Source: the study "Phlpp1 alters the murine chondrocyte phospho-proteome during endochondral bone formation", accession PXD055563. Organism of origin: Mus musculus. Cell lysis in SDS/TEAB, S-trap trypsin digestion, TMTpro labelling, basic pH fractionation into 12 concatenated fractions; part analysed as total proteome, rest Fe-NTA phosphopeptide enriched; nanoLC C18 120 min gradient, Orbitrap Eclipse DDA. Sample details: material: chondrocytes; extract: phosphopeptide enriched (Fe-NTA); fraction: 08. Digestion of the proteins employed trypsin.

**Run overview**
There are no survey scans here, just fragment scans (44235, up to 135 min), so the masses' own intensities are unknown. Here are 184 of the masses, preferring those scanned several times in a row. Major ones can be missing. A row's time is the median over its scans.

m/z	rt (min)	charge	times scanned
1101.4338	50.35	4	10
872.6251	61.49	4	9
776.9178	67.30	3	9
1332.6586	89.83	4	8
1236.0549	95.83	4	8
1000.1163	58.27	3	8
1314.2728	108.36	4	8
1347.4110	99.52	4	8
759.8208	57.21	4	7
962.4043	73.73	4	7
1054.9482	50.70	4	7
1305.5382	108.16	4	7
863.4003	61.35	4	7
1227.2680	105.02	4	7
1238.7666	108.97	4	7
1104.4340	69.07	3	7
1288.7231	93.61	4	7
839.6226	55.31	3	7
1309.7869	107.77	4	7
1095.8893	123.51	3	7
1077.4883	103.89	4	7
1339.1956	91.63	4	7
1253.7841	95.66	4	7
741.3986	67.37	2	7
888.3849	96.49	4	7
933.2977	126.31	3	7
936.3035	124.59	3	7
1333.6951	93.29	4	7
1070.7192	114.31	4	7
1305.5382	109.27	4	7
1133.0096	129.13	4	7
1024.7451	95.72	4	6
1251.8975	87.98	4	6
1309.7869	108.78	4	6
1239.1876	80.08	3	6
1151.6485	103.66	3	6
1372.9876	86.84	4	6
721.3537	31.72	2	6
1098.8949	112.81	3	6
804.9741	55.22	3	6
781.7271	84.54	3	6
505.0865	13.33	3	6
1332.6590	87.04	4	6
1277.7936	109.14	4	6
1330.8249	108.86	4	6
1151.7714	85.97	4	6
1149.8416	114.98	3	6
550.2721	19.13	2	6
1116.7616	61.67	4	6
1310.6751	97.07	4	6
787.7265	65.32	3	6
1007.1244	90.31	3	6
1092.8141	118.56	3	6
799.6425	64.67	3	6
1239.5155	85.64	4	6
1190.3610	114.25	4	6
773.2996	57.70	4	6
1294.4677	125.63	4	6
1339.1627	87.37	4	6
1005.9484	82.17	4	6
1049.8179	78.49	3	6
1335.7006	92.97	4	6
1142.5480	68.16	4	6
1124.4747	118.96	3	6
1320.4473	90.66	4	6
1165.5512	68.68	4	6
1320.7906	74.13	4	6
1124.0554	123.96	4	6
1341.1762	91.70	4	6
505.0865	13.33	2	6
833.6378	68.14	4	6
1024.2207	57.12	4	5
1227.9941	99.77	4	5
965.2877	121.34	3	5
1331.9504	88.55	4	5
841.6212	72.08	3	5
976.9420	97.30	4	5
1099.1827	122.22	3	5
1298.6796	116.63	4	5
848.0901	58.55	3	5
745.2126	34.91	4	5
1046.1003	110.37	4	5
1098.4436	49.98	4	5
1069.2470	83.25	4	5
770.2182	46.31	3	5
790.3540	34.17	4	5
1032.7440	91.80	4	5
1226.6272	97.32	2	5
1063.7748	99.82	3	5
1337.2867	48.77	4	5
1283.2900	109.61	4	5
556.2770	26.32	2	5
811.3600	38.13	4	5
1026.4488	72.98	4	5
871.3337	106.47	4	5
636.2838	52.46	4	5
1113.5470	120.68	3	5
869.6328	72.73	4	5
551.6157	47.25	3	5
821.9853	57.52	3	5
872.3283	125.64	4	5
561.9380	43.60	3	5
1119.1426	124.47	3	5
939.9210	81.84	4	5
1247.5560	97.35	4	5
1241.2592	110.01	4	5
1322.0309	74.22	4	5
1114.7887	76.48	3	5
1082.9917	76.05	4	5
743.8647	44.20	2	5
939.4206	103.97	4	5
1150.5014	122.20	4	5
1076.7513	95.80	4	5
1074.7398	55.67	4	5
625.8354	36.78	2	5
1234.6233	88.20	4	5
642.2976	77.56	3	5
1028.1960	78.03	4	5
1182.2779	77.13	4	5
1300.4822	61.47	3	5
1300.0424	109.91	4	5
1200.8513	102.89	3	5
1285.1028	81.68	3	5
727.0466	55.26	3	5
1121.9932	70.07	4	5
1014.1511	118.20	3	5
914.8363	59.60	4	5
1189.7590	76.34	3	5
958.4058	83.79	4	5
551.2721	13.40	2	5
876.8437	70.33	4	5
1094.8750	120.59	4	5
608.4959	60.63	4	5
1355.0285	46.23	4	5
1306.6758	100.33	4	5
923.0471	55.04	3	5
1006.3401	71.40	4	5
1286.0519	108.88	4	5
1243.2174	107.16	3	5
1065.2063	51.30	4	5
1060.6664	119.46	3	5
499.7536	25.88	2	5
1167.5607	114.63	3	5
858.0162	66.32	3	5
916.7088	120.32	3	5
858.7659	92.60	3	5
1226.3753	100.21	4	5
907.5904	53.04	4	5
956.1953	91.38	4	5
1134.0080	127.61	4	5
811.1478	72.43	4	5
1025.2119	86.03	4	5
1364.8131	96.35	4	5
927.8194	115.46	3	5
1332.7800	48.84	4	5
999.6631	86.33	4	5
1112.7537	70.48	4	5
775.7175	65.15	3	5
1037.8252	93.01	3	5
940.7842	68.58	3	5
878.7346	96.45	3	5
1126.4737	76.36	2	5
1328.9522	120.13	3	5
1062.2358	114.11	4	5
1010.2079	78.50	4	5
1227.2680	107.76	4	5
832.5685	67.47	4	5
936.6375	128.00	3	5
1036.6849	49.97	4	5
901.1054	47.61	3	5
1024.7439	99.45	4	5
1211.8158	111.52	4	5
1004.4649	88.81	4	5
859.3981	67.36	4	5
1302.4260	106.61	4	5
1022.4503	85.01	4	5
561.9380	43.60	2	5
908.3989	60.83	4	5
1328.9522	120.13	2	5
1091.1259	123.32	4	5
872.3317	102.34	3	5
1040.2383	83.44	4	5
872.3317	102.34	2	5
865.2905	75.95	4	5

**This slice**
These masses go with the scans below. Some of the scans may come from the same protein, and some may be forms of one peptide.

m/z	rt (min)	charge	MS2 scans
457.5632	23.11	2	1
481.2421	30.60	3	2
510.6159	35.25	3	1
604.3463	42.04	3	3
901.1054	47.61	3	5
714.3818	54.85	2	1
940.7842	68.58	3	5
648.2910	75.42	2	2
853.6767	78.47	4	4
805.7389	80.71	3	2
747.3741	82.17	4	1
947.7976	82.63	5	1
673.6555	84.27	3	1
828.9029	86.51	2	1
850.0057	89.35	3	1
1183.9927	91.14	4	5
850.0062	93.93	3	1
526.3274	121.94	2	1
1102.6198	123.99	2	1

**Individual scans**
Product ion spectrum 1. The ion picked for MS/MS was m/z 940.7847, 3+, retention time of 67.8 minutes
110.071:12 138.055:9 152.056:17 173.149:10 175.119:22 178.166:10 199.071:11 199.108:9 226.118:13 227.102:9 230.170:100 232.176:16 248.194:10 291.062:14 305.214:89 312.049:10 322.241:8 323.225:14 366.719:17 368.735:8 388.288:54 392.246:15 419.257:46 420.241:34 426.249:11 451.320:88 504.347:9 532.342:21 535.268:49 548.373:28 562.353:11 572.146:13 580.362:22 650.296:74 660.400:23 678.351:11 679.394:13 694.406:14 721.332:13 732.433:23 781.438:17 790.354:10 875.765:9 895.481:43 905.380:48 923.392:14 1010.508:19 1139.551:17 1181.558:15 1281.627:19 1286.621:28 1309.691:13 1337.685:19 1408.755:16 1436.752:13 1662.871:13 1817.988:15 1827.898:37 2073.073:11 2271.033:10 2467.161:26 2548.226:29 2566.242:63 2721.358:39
Assignment: [+304.2071]-DDDAS[+79.9663]DK[+304.2071]VFEDNSNEK[+304.2071] [99%]
Peak identities: {"305.214": "cleaved tag", "451.320": "y(1)", "650.296": "b(3)", "535.268": "b(2)", "905.380": "b(6)-H3PO4", "895.481": "y(5)", "1827.898": "b(11)-H3PO4", "420.241": "b(1)", "1286.621": "y(8)", "580.362": "y(2)", "1010.508": "y(6)", "1337.685": "b(7)-H3PO4", "781.438": "y(4)", "1139.551": "y(7)", "1817.988": "y(10)", "392.246": "a(1)", "694.406": "y(3)", "721.332": "b(4)", "1436.752": "b(8)-H3PO4", "2073.073": "y(13)-H3PO4", "562.353": "y(2)-H2O", "790.354": "b(5)-H3PO4"}

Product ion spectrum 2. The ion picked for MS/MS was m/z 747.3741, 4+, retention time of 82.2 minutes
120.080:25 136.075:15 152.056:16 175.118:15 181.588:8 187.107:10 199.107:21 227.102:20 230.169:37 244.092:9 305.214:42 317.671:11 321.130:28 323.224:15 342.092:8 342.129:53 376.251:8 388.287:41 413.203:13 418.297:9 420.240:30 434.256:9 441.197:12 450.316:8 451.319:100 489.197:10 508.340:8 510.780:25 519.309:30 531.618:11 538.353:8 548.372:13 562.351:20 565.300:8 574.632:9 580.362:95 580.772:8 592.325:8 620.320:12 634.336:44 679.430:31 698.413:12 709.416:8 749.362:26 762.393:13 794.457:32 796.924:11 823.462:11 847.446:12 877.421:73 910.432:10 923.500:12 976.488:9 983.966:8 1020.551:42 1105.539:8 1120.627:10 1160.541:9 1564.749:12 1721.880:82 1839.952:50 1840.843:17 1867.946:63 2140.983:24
Assignment: [+304.2071]-DVDQDVS[+79.9663]DK[+304.2071]EFPEDVEK[+304.2071] [99%]
Peak identities: {"451.319": "y(1)", "580.362": "y(2)", "1721.880": "b(10)-H3PO4", "877.421": "b(5)", "342.129": "PED internal", "634.336": "b(3)", "1020.551": "y(6)", "305.214": "cleaved tag", "794.457": "y(4)", "679.430": "y(3)", "519.309": "b(2)", "420.240": "b(1)", "510.780": "y(6)++", "120.080": "immonium F", "199.107": "PE-CO internal", "227.102": "PE internal", "562.351": "y(2)-H2O", "762.393": "b(4)", "923.500": "y(5)", "441.197": "PEDV internal", "796.924": "b(9)-H3PO4++", "910.432": "b(10)++", "489.197": "FPED internal", "1160.541": "b(8)-H3PO4", "976.488": "b(6)", "244.092": "DQ internal", "1105.539": "b(14)-H3PO4++", "983.966": "b(11)++", "709.416": "K[+304.2071]EF internal"}

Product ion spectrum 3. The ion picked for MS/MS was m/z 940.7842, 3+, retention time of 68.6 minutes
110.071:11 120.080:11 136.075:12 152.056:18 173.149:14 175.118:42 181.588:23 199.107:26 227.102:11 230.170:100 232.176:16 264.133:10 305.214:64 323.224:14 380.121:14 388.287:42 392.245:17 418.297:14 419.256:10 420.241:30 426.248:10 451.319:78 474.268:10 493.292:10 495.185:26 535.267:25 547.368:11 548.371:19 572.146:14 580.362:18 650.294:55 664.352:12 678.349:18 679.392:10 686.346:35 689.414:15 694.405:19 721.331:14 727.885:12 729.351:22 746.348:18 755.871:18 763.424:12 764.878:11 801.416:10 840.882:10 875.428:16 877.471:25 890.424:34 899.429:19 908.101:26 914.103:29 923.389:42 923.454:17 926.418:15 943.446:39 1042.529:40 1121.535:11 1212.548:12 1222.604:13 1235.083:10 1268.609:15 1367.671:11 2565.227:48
Same precursor as scan 1. A modification may sit on another residue here, which would move the fragments between the two sites. Shared peaks include scan 1's b(1), b(2), b(3), b(4), y(1), y(2) and y(3).
Assignment: [+304.2071]-DDDASDK[+304.2071]VFEDNS[+79.9663]NEK[+304.2071] [99%]
Peak identities: {"451.319": "y(1)", "305.214": "cleaved tag", "650.294": "b(3)", "923.389": "b(6)", "420.241": "b(1)", "877.471": "y(5)-H3PO4", "535.267": "b(2)", "694.405": "y(3)", "678.349": "b(7)++", "580.362": "y(2)", "392.245": "a(1)", "923.454": "b(11)++", "1268.609": "y(8)-H3PO4", "721.331": "b(4)", "763.424": "y(4)-H3PO4", "727.885": "b(8)++", "120.080": "immonium F", "1367.671": "y(9)-H3PO4", "1121.535": "y(7)-H3PO4", "801.416": "b(9)++"}

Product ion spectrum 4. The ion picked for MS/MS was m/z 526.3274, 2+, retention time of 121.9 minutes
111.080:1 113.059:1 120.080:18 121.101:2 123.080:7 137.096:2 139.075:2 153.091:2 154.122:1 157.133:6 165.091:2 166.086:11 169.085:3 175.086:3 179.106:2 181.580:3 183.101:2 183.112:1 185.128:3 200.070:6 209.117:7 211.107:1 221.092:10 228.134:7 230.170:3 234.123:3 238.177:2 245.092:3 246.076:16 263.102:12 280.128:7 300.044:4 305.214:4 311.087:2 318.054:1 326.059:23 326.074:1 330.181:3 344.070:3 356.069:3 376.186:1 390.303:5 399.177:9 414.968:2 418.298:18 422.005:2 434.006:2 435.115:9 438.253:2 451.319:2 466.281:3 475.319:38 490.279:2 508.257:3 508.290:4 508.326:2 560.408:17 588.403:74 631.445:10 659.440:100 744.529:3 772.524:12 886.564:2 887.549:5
Assignment: unknown

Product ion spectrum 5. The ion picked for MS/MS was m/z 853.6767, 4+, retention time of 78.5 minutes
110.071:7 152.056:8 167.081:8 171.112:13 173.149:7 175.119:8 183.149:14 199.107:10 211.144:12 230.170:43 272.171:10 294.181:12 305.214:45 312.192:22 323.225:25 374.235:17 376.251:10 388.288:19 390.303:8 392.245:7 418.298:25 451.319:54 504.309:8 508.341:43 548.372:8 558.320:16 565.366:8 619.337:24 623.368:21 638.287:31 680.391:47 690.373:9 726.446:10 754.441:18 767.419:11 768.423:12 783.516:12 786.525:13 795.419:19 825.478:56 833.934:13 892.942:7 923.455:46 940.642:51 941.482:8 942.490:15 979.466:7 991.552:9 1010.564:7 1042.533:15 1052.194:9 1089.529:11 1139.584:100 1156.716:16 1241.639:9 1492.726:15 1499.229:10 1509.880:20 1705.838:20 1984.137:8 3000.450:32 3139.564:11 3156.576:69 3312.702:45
Assignment: [+304.2071]-LFDDS[+79.9663]DEK[+304.2071]EDEEDTDGK[+304.2071]K[+304.2071] [98%]
Peak identities: {"451.319": "y(1)", "940.642": "y(3)", "680.391": "b(3)", "305.214": "cleaved tag", "418.298": "b(1)", "795.419": "b(4)", "1156.716": "y(5)", "767.419": "a(4)", "390.303": "a(1)", "565.366": "b(2)", "892.942": "b(10)-H3PO4++", "979.466": "b(6)-H3PO4"}

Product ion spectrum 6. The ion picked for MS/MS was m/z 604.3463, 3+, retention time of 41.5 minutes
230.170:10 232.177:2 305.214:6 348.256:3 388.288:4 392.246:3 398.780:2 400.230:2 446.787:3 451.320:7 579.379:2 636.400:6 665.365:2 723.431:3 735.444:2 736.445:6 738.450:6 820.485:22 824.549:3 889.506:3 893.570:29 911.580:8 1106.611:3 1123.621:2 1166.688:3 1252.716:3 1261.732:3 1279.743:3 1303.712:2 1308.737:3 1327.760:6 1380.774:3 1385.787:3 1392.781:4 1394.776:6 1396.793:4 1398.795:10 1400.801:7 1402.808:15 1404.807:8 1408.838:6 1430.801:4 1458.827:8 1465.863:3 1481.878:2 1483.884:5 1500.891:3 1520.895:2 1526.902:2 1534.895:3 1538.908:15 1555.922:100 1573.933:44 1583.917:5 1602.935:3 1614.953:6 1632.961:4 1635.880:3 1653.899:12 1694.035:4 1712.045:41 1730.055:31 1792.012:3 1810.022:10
Assignment: [+304.2071]-SK[+304.2071]S[+79.9663]PSGQK[+304.2071] [90%]
Peak identities: {"893.570": "b(3)-H3PO4", "820.485": "y(5)", "451.320": "y(1)", "636.400": "y(3)", "305.214": "cleaved tag", "824.549": "b(2)", "392.246": "b(1)", "889.506": "y(6)-H3PO4", "723.431": "y(4)", "579.379": "y(2)"}

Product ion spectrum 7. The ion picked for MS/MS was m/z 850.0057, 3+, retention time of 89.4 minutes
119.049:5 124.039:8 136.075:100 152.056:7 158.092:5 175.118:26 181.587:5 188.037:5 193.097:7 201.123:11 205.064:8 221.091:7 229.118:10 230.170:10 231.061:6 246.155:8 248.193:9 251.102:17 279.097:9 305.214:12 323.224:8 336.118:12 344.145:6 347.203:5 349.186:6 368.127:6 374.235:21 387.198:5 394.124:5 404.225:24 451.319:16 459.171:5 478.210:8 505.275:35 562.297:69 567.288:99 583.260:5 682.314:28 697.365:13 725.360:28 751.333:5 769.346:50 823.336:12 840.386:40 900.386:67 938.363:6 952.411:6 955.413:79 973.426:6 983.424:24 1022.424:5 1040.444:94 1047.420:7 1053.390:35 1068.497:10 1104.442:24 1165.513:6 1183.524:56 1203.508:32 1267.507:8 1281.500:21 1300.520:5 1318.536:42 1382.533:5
Assignment: [+304.2071]-S[+79.9663]MGYDDLDYGM[+15.9949]MSDYGTAR [98%]
Peak identities: {"136.075": "immonium Y", "567.288": "y(5)", "1040.444": "y(10)-CH4SO", "955.413": "b(6)-H3PO4", "562.297": "b(3)-H3PO4", "900.386": "y(8)", "1183.524": "b(8)-H3PO4", "769.346": "y(7)", "1318.536": "y(12)-CH4SO", "840.386": "b(5)-H3PO4", "1053.390": "b(6)", "505.275": "b(2)-H3PO4", "1203.508": "y(11)-CH4SO", "682.314": "y(6)", "725.360": "b(4)-H3PO4", "175.118": "y(1)", "404.225": "y(4)", "1104.442": "y(10)", "983.424": "y(9)-CH4SO", "1281.500": "b(8)", "251.102": "YD-CO internal", "305.214": "cleaved tag", "823.336": "b(4)", "336.118": "GYD internal", "201.123": "DL-CO internal", "1068.497": "b(7)-H3PO4", "229.118": "DL internal", "279.097": "YD internal", "1267.507": "y(11)", "205.064": "GM[+15.9949] internal", "246.155": "y(2)", "1047.420": "y(9)", "193.097": "GY-CO internal", "221.091": "GY internal", "344.145": "DDL internal", "231.061": "DD internal", "938.363": "b(5)", "368.127": "YGM[+15.9949] internal", "394.124": "YDD internal", "751.333": "y(7)-H2O", "158.092": "y(1)-NH3", "347.203": "y(3)", "459.171": "DDLD internal", "387.198": "y(4)-NH3", "1382.533": "y(12)"}

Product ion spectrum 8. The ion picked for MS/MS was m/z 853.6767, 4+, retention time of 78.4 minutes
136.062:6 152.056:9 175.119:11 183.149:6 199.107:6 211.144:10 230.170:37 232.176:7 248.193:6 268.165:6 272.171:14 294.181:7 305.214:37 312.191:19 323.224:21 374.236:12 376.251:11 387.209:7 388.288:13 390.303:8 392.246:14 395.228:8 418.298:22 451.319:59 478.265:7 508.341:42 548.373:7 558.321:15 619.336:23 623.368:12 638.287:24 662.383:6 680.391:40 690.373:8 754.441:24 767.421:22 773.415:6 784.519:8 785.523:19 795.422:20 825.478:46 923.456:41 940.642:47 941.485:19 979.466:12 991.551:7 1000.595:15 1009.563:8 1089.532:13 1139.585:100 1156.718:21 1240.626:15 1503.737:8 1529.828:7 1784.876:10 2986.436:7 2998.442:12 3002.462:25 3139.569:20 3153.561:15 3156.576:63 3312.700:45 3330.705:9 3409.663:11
Same precursor as scan 5 and at about the same time. Recurring here: scan 5's b(1), b(3), b(4), y(1), y(3) and y(5).
Assignment: [+304.2071]-LFDDS[+79.9663]DEK[+304.2071]EDEEDTDGK[+304.2071]K[+304.2071] [90%]
Peak identities: {"451.319": "y(1)", "940.642": "y(3)", "680.391": "b(3)", "305.214": "cleaved tag", "418.298": "b(1)", "767.421": "a(4)", "1156.718": "y(5)", "795.422": "b(4)", "979.466": "b(6)-H3PO4", "1784.876": "b(10)-H3PO4", "390.303": "a(1)", "1529.828": "y(8)", "662.383": "b(3)-H2O"}

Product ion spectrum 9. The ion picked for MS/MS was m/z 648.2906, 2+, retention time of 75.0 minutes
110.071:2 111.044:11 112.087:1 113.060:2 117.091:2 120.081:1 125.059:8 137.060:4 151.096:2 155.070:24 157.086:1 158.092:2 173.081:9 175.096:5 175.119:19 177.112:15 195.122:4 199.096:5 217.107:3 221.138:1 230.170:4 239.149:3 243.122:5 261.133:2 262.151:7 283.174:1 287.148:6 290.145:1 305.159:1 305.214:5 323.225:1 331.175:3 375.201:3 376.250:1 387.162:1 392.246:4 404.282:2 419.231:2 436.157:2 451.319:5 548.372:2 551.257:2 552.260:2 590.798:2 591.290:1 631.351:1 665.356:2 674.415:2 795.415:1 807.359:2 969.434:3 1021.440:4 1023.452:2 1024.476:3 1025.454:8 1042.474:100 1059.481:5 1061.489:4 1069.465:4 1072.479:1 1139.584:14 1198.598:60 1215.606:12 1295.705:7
Assignment: [+304.2071]-SWS[+79.9663]FNDR [85%]; [+304.2071]-S[+79.9663]WSFNDR [5%]
Too few site-determining ions to place the modification firmly.
Peak identities (top candidate): {"175.119": "y(1)", "305.214": "cleaved tag", "392.246": "b(1)", "551.257": "y(4)", "158.092": "y(1)-NH3", "120.081": "immonium F", "112.087": "immonium R-NH3", "387.162": "y(3)-NH3", "290.145": "y(2)"}

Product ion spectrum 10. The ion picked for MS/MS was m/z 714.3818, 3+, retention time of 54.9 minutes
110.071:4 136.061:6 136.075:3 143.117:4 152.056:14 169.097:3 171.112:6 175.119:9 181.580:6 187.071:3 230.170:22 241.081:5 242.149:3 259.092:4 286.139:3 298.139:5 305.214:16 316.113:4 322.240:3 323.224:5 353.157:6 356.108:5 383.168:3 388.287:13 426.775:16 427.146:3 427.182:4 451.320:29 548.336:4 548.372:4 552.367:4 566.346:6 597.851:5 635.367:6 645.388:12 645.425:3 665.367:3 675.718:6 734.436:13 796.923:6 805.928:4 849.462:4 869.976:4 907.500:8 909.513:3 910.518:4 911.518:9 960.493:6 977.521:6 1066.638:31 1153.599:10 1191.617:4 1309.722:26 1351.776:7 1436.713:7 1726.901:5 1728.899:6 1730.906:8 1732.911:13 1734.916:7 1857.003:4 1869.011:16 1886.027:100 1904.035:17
Assignment: [+304.2071]-K[+304.2071]DVDQDVS[+79.9663]DK[+304.2071] [99%]
Peak identities: {"1066.638": "b(4)", "451.320": "y(1)", "1309.722": "b(6)", "305.214": "cleaved tag", "426.775": "b(2)++", "734.436": "y(4)-H3PO4", "977.521": "y(6)-H3PO4", "796.923": "b(9)-H3PO4++", "635.367": "y(3)-H3PO4", "566.346": "y(2)", "597.851": "b(5)++", "849.462": "y(5)-H3PO4", "548.336": "y(2)-H2O", "1191.617": "y(8)-H3PO4"}

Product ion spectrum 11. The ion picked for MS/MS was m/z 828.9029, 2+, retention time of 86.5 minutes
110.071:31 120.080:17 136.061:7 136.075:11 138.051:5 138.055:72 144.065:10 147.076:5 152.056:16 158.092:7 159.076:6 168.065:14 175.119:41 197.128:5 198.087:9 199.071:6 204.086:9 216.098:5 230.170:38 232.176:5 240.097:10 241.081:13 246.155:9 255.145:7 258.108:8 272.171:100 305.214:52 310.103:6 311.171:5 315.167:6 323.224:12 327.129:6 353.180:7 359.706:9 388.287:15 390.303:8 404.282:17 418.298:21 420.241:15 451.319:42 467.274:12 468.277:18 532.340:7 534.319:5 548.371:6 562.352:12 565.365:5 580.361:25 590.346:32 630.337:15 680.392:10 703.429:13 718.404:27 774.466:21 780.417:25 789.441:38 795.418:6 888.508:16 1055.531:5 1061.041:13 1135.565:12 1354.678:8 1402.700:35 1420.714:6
Compared with scan 5, this peptide measures about 1754.89 Da lighter. The peaks in common include that scan's b(1), b(2), b(3), b(4) and y(1).
Assignment: [+304.2071]-LFDDS[+79.9663]DEK[+304.2071] [85%]; anything else [15%]
Peak identities: {"305.214": "cleaved tag", "451.319": "y(1)", "580.361": "y(2)", "418.298": "b(1)", "120.080": "immonium F", "562.352": "y(2)-H2O", "680.392": "b(3)", "390.303": "a(1)", "795.418": "b(4)", "565.365": "b(2)"}

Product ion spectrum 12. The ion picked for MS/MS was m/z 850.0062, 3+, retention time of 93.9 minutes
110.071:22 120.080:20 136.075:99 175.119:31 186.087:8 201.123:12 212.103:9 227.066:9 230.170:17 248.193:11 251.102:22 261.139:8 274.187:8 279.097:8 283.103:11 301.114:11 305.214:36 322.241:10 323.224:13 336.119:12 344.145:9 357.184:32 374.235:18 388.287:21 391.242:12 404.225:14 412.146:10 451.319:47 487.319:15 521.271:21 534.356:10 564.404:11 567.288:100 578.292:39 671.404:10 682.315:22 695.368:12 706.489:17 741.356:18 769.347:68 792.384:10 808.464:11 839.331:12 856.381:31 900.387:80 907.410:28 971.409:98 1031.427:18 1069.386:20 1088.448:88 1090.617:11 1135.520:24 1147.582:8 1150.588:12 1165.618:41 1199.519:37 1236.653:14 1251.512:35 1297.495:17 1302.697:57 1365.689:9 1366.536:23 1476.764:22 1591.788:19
Same precursor as scan 7, but 5 min later. A modification may sit on another residue here, which would move the fragments between the two sites. Recurring here: that scan's y(1), y(4), y(5), y(6), y(7) and y(8).
Assignment: [+304.2071]-S[+79.9663]M[+15.9949]GYDDLDYGMMSDYGTAR [99%]
Peak identities: {"567.288": "y(5)", "136.075": "immonium Y", "971.409": "b(6)-H3PO4", "1088.448": "y(10)", "900.387": "y(8)", "769.347": "y(7)", "578.292": "b(3)-H3PO4", "1199.519": "b(8)-H3PO4", "305.214": "cleaved tag", "1251.512": "y(11)", "175.119": "y(1)", "856.381": "b(5)-H3PO4", "1366.536": "y(12)", "682.315": "y(6)", "251.102": "YD-CO internal", "521.271": "b(2)-H3PO4", "1069.386": "b(6)", "1031.427": "y(9)", "741.356": "b(4)-H3PO4", "1297.495": "b(8)", "404.225": "y(4)", "336.119": "GYD internal", "839.331": "b(4)", "344.145": "DDL internal", "279.097": "YD internal"}

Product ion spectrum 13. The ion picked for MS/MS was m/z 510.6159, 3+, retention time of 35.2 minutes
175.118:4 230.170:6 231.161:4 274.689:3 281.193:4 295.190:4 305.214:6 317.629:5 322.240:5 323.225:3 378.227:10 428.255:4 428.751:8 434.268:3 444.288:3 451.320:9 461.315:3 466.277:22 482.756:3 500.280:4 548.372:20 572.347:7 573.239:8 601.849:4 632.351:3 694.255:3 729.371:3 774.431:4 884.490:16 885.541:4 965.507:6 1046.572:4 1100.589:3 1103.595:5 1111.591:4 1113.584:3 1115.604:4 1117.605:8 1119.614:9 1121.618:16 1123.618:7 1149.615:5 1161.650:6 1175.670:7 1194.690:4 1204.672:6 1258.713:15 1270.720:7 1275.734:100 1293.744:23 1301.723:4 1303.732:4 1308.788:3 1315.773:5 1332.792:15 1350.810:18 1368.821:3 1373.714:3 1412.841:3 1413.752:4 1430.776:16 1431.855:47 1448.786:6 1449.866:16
Assignment: [+304.2071]-RQPS[+79.9663]EPK[+304.2071] [90%]
Peak identities: {"548.372": "y(2)", "884.490": "b(5)-H3PO4", "378.227": "b(4)-H3PO4++", "451.320": "y(1)", "572.347": "b(2)-NH3", "305.214": "cleaved tag", "295.190": "b(2)++", "231.161": "b(1)++", "461.315": "b(1)", "274.689": "y(2)++"}

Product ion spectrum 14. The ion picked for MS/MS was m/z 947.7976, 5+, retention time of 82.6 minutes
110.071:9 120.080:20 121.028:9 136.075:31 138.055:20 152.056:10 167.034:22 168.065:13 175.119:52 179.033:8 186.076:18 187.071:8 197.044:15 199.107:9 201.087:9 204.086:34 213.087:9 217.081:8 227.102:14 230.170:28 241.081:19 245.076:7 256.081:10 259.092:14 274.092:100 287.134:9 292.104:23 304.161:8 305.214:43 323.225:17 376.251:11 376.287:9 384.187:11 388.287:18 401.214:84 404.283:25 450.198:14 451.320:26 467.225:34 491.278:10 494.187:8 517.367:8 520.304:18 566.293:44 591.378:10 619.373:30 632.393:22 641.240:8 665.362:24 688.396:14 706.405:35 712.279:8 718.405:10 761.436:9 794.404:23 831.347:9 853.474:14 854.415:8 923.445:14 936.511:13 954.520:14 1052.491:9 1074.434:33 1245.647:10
Assignment: [+304.2071]-VLDEEGS[+79.9663]EREFEEDS[+79.9663]DEK[+304.2071]EEEGDDDEEEVVYER with an M+2 precursor [90%]
Peak identities: {"175.119": "y(1)", "566.293": "y(4)", "305.214": "cleaved tag", "467.225": "y(3)", "136.075": "immonium Y", "404.283": "b(1)", "665.362": "y(5)", "794.404": "y(6)", "632.393": "b(3)", "120.080": "immonium F", "450.198": "y(3)-NH3", "923.445": "y(7)", "1052.491": "y(8)", "287.134": "y(2)-NH3", "761.436": "b(4)", "376.287": "a(1)", "517.367": "b(2)", "304.161": "y(2)"}

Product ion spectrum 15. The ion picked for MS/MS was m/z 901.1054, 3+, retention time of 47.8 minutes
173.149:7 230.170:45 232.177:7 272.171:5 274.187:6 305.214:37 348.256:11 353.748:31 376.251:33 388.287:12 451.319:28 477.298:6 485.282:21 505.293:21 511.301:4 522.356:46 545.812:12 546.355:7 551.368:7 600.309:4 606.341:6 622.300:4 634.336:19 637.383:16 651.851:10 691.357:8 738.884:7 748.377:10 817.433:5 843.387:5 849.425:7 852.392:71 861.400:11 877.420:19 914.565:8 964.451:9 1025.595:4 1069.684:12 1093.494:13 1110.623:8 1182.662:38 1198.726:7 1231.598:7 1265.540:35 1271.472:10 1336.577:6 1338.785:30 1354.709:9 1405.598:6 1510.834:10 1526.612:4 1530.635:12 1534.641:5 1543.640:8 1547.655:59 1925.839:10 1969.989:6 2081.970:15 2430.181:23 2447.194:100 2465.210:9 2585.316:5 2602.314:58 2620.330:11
Assignment: [+304.2071]-AEEGGESEGDAS[+79.9663]EK[+304.2071]DAK[+304.2071] [99%]
Peak identities: {"522.356": "y(2)", "305.214": "cleaved tag", "1265.540": "b(10)", "376.251": "b(1)", "1338.785": "y(7)-H3PO4", "451.319": "y(1)", "505.293": "b(2)", "877.420": "b(6)", "634.336": "b(3)", "637.383": "y(3)", "2081.970": "b(15)-H3PO4", "1093.494": "b(8)", "1069.684": "y(4)", "348.256": "a(1)", "1510.834": "y(9)-H3PO4", "748.377": "b(5)", "964.451": "b(7)", "691.357": "b(4)", "1198.726": "y(5)", "849.425": "a(6)", "1969.989": "y(14)-H3PO4", "1336.577": "b(11)", "477.298": "a(2)", "606.341": "a(3)", "1405.598": "b(12)-H3PO4", "1534.641": "b(13)-H3PO4"}

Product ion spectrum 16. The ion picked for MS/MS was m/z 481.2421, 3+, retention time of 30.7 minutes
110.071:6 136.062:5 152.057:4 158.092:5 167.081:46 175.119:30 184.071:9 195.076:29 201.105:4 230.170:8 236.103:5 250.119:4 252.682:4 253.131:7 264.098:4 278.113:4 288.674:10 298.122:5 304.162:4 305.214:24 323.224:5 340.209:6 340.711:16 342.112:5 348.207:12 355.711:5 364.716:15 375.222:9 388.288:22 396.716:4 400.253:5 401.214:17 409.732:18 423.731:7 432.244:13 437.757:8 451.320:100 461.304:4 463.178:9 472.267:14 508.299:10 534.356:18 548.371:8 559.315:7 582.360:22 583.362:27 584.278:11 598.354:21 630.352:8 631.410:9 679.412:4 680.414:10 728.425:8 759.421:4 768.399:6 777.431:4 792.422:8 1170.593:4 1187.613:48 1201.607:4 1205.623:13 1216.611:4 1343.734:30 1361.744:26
Assignment: [+304.2071]-RDAINS[+79.9663]PER [90%]
Peak identities: {"175.119": "y(1)", "305.214": "cleaved tag", "401.214": "y(3)", "472.267": "b(6)-H3PO4++", "584.278": "y(5)-H3PO4", "288.674": "b(2)++", "437.757": "b(5)++", "630.352": "b(3)-NH3", "559.315": "b(2)-NH3", "768.399": "y(7)-H3PO4", "158.092": "y(1)-NH3", "304.162": "y(2)"}

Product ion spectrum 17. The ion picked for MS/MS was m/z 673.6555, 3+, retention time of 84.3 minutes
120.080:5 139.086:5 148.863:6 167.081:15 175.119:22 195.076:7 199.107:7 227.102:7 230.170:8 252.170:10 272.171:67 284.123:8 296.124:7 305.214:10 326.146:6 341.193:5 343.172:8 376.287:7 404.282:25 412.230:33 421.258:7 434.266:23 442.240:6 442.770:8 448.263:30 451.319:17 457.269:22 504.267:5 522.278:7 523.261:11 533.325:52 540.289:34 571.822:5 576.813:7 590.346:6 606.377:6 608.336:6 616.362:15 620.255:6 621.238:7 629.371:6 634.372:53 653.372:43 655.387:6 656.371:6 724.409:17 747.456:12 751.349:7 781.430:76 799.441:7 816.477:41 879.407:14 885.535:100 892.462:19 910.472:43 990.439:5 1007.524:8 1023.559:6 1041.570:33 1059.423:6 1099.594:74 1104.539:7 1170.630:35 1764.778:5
Assignment: [+304.2071]-VETLS[+79.9663]PEGALQAS[+79.9663]PR [99%]
Peak identities: {"781.430": "y(8)-H3PO4", "1099.594": "b(8)-H3PO4", "272.171": "y(2)", "634.372": "b(3)", "533.325": "b(2)", "910.472": "y(9)-H3PO4", "653.372": "y(6)-H3PO4", "816.477": "b(5)-H3PO4", "1170.630": "b(9)-H3PO4", "540.289": "y(5)-H3PO4", "412.230": "y(4)-H3PO4", "404.282": "b(1)", "175.119": "y(1)", "724.409": "y(7)-H3PO4", "616.362": "b(3)-H2O", "879.407": "y(8)", "747.456": "b(4)", "305.214": "cleaved tag", "1007.524": "y(10)-H3PO4", "284.123": "PEG internal", "227.102": "PE internal", "751.349": "y(6)", "199.107": "PE-CO internal", "376.287": "a(1)", "621.238": "y(5)-NH3", "606.377": "a(3)", "620.255": "y(5)-H2O", "504.267": "y(10)-H3PO4++", "341.193": "y(3)-H3PO4", "990.439": "y(9)-H2O"}

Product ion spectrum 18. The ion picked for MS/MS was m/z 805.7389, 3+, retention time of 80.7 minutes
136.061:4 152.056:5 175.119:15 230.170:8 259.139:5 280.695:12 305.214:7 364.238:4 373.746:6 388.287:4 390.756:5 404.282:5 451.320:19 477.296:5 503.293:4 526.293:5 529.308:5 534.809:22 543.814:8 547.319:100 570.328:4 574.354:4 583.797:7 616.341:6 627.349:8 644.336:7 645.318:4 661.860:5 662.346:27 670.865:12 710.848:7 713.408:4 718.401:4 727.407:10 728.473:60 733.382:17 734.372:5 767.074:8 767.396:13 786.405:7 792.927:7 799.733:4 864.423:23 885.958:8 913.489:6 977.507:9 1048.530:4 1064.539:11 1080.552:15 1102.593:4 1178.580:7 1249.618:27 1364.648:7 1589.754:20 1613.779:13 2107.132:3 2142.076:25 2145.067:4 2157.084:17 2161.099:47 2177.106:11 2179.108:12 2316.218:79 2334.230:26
Assignment: [+304.2071]-VRVSPQDANS[+79.9663]LMAN[+0.9840]GTLTR [90%]
Peak identities: {"547.319": "y(5)", "728.473": "b(4)-H2O", "662.346": "y(6)", "864.423": "y(8)", "534.809": "b(7)-H2O++", "733.382": "y(7)", "175.119": "y(1)", "767.396": "b(11)-H2O++", "280.695": "b(2)++", "670.865": "b(10)-H3PO4++", "727.407": "b(11)-H3PO4++", "977.507": "y(9)", "885.958": "b(14)-H3PO4++", "627.349": "b(9)-H2O++", "543.814": "b(7)++", "710.848": "b(10)-H2O++", "792.927": "b(12)-H3PO4++", "644.336": "y(6)-H2O", "305.214": "cleaved tag", "373.746": "b(4)++", "259.139": "y(2)-NH3", "404.282": "b(1)", "529.308": "y(5)-H2O", "477.296": "b(6)-H2O++", "570.328": "b(8)-H2O++", "645.318": "y(6)-NH3", "799.733": "precursor-H2O+++"}

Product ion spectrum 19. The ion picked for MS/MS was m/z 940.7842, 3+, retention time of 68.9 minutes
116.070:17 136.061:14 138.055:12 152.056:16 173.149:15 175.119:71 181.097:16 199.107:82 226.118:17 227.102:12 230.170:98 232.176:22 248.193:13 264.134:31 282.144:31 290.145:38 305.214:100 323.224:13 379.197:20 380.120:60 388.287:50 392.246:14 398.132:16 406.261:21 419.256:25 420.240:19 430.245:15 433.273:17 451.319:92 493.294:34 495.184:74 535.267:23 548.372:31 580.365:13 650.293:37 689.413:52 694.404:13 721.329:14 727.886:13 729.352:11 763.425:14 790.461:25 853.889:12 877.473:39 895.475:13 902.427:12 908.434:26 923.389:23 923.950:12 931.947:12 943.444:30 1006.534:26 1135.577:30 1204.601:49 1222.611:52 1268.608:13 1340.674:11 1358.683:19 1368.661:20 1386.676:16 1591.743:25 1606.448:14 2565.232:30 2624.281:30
The same precursor as scan 3 and at about the same time. Shared peaks include that scan's b(2), b(3), b(4), b(6), b(8)++, y(1), y(2) and y(3).
Assignment: [+304.2071]-DDDASDK[+304.2071]VFEDNS[+79.9663]NEK[+304.2071] [99%]
Peak identities: {"305.214": "cleaved tag", "451.319": "y(1)", "877.473": "y(5)-H3PO4", "650.293": "b(3)", "923.389": "b(6)", "535.267": "b(2)", "420.240": "b(1)", "721.329": "b(4)", "763.425": "y(4)-H3PO4", "392.246": "a(1)", "580.365": "y(2)", "694.404": "y(3)", "727.886": "b(8)++", "1268.608": "y(8)-H3PO4"}

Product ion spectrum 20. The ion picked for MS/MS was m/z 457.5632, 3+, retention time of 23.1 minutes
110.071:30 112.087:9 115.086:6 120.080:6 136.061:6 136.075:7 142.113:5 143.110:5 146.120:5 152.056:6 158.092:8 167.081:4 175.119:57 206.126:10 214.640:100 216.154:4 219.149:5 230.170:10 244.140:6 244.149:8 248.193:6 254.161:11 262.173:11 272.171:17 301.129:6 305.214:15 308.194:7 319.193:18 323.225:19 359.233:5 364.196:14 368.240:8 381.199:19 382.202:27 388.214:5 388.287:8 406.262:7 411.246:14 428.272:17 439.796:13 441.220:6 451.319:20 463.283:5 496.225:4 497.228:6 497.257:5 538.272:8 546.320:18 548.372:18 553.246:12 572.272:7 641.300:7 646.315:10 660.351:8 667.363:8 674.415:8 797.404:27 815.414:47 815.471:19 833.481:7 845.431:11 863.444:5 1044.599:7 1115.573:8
Assignment: [+304.2071]-TGT[+79.9663]PSDPRR [98%]
Peak identities: {"214.640": "y(3)++", "175.119": "y(1)", "546.320": "b(3)-H3PO4", "428.272": "y(3)", "305.214": "cleaved tag", "364.196": "y(6)++", "411.246": "y(3)-NH3", "845.431": "b(6)-H3PO4", "206.126": "y(3)-NH3++", "112.087": "immonium R-NH3", "158.092": "y(1)-NH3", "406.262": "b(1)", "463.283": "b(2)"}

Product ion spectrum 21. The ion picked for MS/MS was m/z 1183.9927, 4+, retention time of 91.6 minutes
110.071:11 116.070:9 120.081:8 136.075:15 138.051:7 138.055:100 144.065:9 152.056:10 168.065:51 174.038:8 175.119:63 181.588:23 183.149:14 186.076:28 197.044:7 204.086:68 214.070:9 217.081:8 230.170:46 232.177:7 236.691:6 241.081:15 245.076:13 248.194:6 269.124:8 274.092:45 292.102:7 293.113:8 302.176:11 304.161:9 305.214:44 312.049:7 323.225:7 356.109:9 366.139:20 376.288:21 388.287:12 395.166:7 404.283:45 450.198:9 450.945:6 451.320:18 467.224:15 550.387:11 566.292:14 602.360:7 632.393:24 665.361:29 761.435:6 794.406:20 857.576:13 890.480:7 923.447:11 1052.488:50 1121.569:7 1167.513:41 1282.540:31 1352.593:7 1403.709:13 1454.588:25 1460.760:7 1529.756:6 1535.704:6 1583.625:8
Assignment: [+304.2071]-VLDEEGS[+79.9663]EREFEEDS[+79.9663]DEK[+304.2071]EEEGDDDEEEVVYER [99%]
Peak identities: {"175.119": "y(1)", "1052.488": "y(8)", "404.283": "b(1)", "305.214": "cleaved tag", "1167.513": "y(9)", "1282.540": "y(10)", "665.361": "y(5)", "1454.588": "y(12)", "632.393": "b(3)", "376.288": "a(1)", "794.406": "y(6)", "467.224": "y(3)", "136.075": "immonium Y", "566.292": "y(4)", "923.447": "y(7)", "450.198": "y(3)-NH3", "304.161": "y(2)", "1583.625": "y(13)", "120.081": "immonium F", "890.480": "b(5)", "761.435": "b(4)"}

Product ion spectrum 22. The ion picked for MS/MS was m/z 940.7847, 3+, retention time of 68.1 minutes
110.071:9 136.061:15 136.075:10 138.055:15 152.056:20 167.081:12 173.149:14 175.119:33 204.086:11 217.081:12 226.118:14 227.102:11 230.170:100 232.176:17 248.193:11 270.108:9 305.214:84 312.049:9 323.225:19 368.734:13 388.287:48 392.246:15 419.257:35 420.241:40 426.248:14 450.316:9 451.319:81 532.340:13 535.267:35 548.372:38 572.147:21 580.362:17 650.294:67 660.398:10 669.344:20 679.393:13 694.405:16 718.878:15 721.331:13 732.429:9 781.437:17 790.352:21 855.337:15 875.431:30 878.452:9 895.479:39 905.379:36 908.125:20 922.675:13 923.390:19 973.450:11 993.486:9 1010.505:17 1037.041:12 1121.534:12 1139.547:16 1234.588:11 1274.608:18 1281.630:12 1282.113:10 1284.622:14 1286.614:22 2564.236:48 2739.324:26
Same precursor as scan 1 and at about the same time. Shared peaks include scan 1's y(1), y(2), y(3), y(4), y(5), y(6), y(7) and y(8).
Assignment: [+304.2071]-DDDAS[+79.9663]DK[+304.2071]VFEDNSNEK[+304.2071] [99%]
Peak identities: {"305.214": "cleaved tag", "451.319": "y(1)", "650.294": "b(3)", "420.241": "b(1)", "895.479": "y(5)", "905.379": "b(6)-H3PO4", "535.267": "b(2)", "1286.614": "y(8)", "790.352": "b(5)-H3PO4", "669.344": "b(7)-H3PO4++", "908.125": "precursor-H3PO4+++", "1010.505": "y(6)", "781.437": "y(4)", "580.362": "y(2)", "694.405": "y(3)", "1139.547": "y(7)", "718.878": "b(8)-H3PO4++", "392.246": "a(1)", "721.331": "b(4)", "1121.534": "y(7)-H2O", "1037.041": "y(13)-H3PO4++", "993.486": "y(6)-NH3", "878.452": "y(5)-NH3"}

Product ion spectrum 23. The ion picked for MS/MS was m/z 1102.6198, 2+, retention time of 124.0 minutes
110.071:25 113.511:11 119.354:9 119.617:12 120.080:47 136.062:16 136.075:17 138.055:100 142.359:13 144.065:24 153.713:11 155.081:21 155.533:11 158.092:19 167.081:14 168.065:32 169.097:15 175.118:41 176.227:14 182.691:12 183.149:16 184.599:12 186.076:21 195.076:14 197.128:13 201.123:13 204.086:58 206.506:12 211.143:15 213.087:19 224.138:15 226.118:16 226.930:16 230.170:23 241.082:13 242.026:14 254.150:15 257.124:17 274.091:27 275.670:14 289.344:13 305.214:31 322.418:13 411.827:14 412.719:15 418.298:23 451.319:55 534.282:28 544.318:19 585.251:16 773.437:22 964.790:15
Assignment: no confident match

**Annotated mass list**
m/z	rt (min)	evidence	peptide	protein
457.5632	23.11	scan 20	[+304.2071]-TGT[+79.9663]PSDPRR	Ctnnd1
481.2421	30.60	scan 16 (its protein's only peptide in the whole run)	[+304.2071]-RDAINS[+79.9663]PER	Kdm5b (rests on one peptide)
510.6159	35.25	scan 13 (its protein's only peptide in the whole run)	[+304.2071]-RQPS[+79.9663]EPK[+304.2071]	Rab22a (rests on one peptide)
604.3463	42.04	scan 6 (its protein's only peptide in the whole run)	[+304.2071]-SK[+304.2071]S[+79.9663]PSGQK[+304.2071]	Rbm12 (rests on one peptide)
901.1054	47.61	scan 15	[+304.2071]-AEEGGESEGDAS[+79.9663]EK[+304.2071]DAK[+304.2071]	Htatsf1
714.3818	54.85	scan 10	[+304.2071]-K[+304.2071]DVDQDVS[+79.9663]DK[+304.2071]	Htatsf1
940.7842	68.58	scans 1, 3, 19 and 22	[+304.2071]-DDDAS[+79.9663]DK[+304.2071]VFEDNSNEK[+304.2071]	Htatsf1
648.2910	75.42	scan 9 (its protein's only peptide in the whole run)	[+304.2071]-SWS[+79.9663]FNDR (site uncertain)	Kcnq5 (or a close relative) (rests on one peptide)
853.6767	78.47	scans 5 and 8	[+304.2071]-LFDDS[+79.9663]DEK[+304.2071]EDEEDTDGK[+304.2071]K[+304.2071]	Htatsf1
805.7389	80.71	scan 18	[+304.2071]-VRVSPQDANS[+79.9663]LMAN[+0.9840]GTLTR	Ctnnd1
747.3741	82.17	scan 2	[+304.2071]-DVDQDVS[+79.9663]DK[+304.2071]EFPEDVEK[+304.2071]	Htatsf1
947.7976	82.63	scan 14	[+304.2071]-VLDEEGS[+79.9663]EREFEEDS[+79.9663]DEK[+304.2071]EEEGDDDEEEVVYER with an M+2 precursor	Htatsf1
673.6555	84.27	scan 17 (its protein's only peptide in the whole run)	[+304.2071]-VETLS[+79.9663]PEGALQAS[+79.9663]PR	Foxc2 (rests on one peptide)
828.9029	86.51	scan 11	[+304.2071]-LFDDS[+79.9663]DEK[+304.2071]	Htatsf1
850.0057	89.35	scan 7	[+304.2071]-S[+79.9663]MGYDDLDYGM[+15.9949]MSDYGTAR	Ctnnd1
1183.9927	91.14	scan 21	[+304.2071]-VLDEEGS[+79.9663]EREFEEDS[+79.9663]DEK[+304.2071]EEEGDDDEEEVVYER	Htatsf1
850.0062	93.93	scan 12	[+304.2071]-S[+79.9663]M[+15.9949]GYDDLDYGMMSDYGTAR	Ctnnd1
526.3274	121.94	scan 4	unlabelled	-
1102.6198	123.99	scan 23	unlabelled	-

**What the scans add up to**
- Scans 1, 2, 3, 5, 8, 10, 11, 14, 15, 19, 21 and 22: 7 peptides of 17S U2 SnRNP complex component HTATSF1 (Htatsf1, Q8BGC0). These scans cover residues 435-451, 571-588, 607-639 and 675-708 of its 757 residues.
- Scans 7, 12, 18 and 20: 3 peptides of Catenin delta-1 (Ctnnd1, P30999). These scans cover residues 44-62, 288-306 and 308-316 of its 938 residues.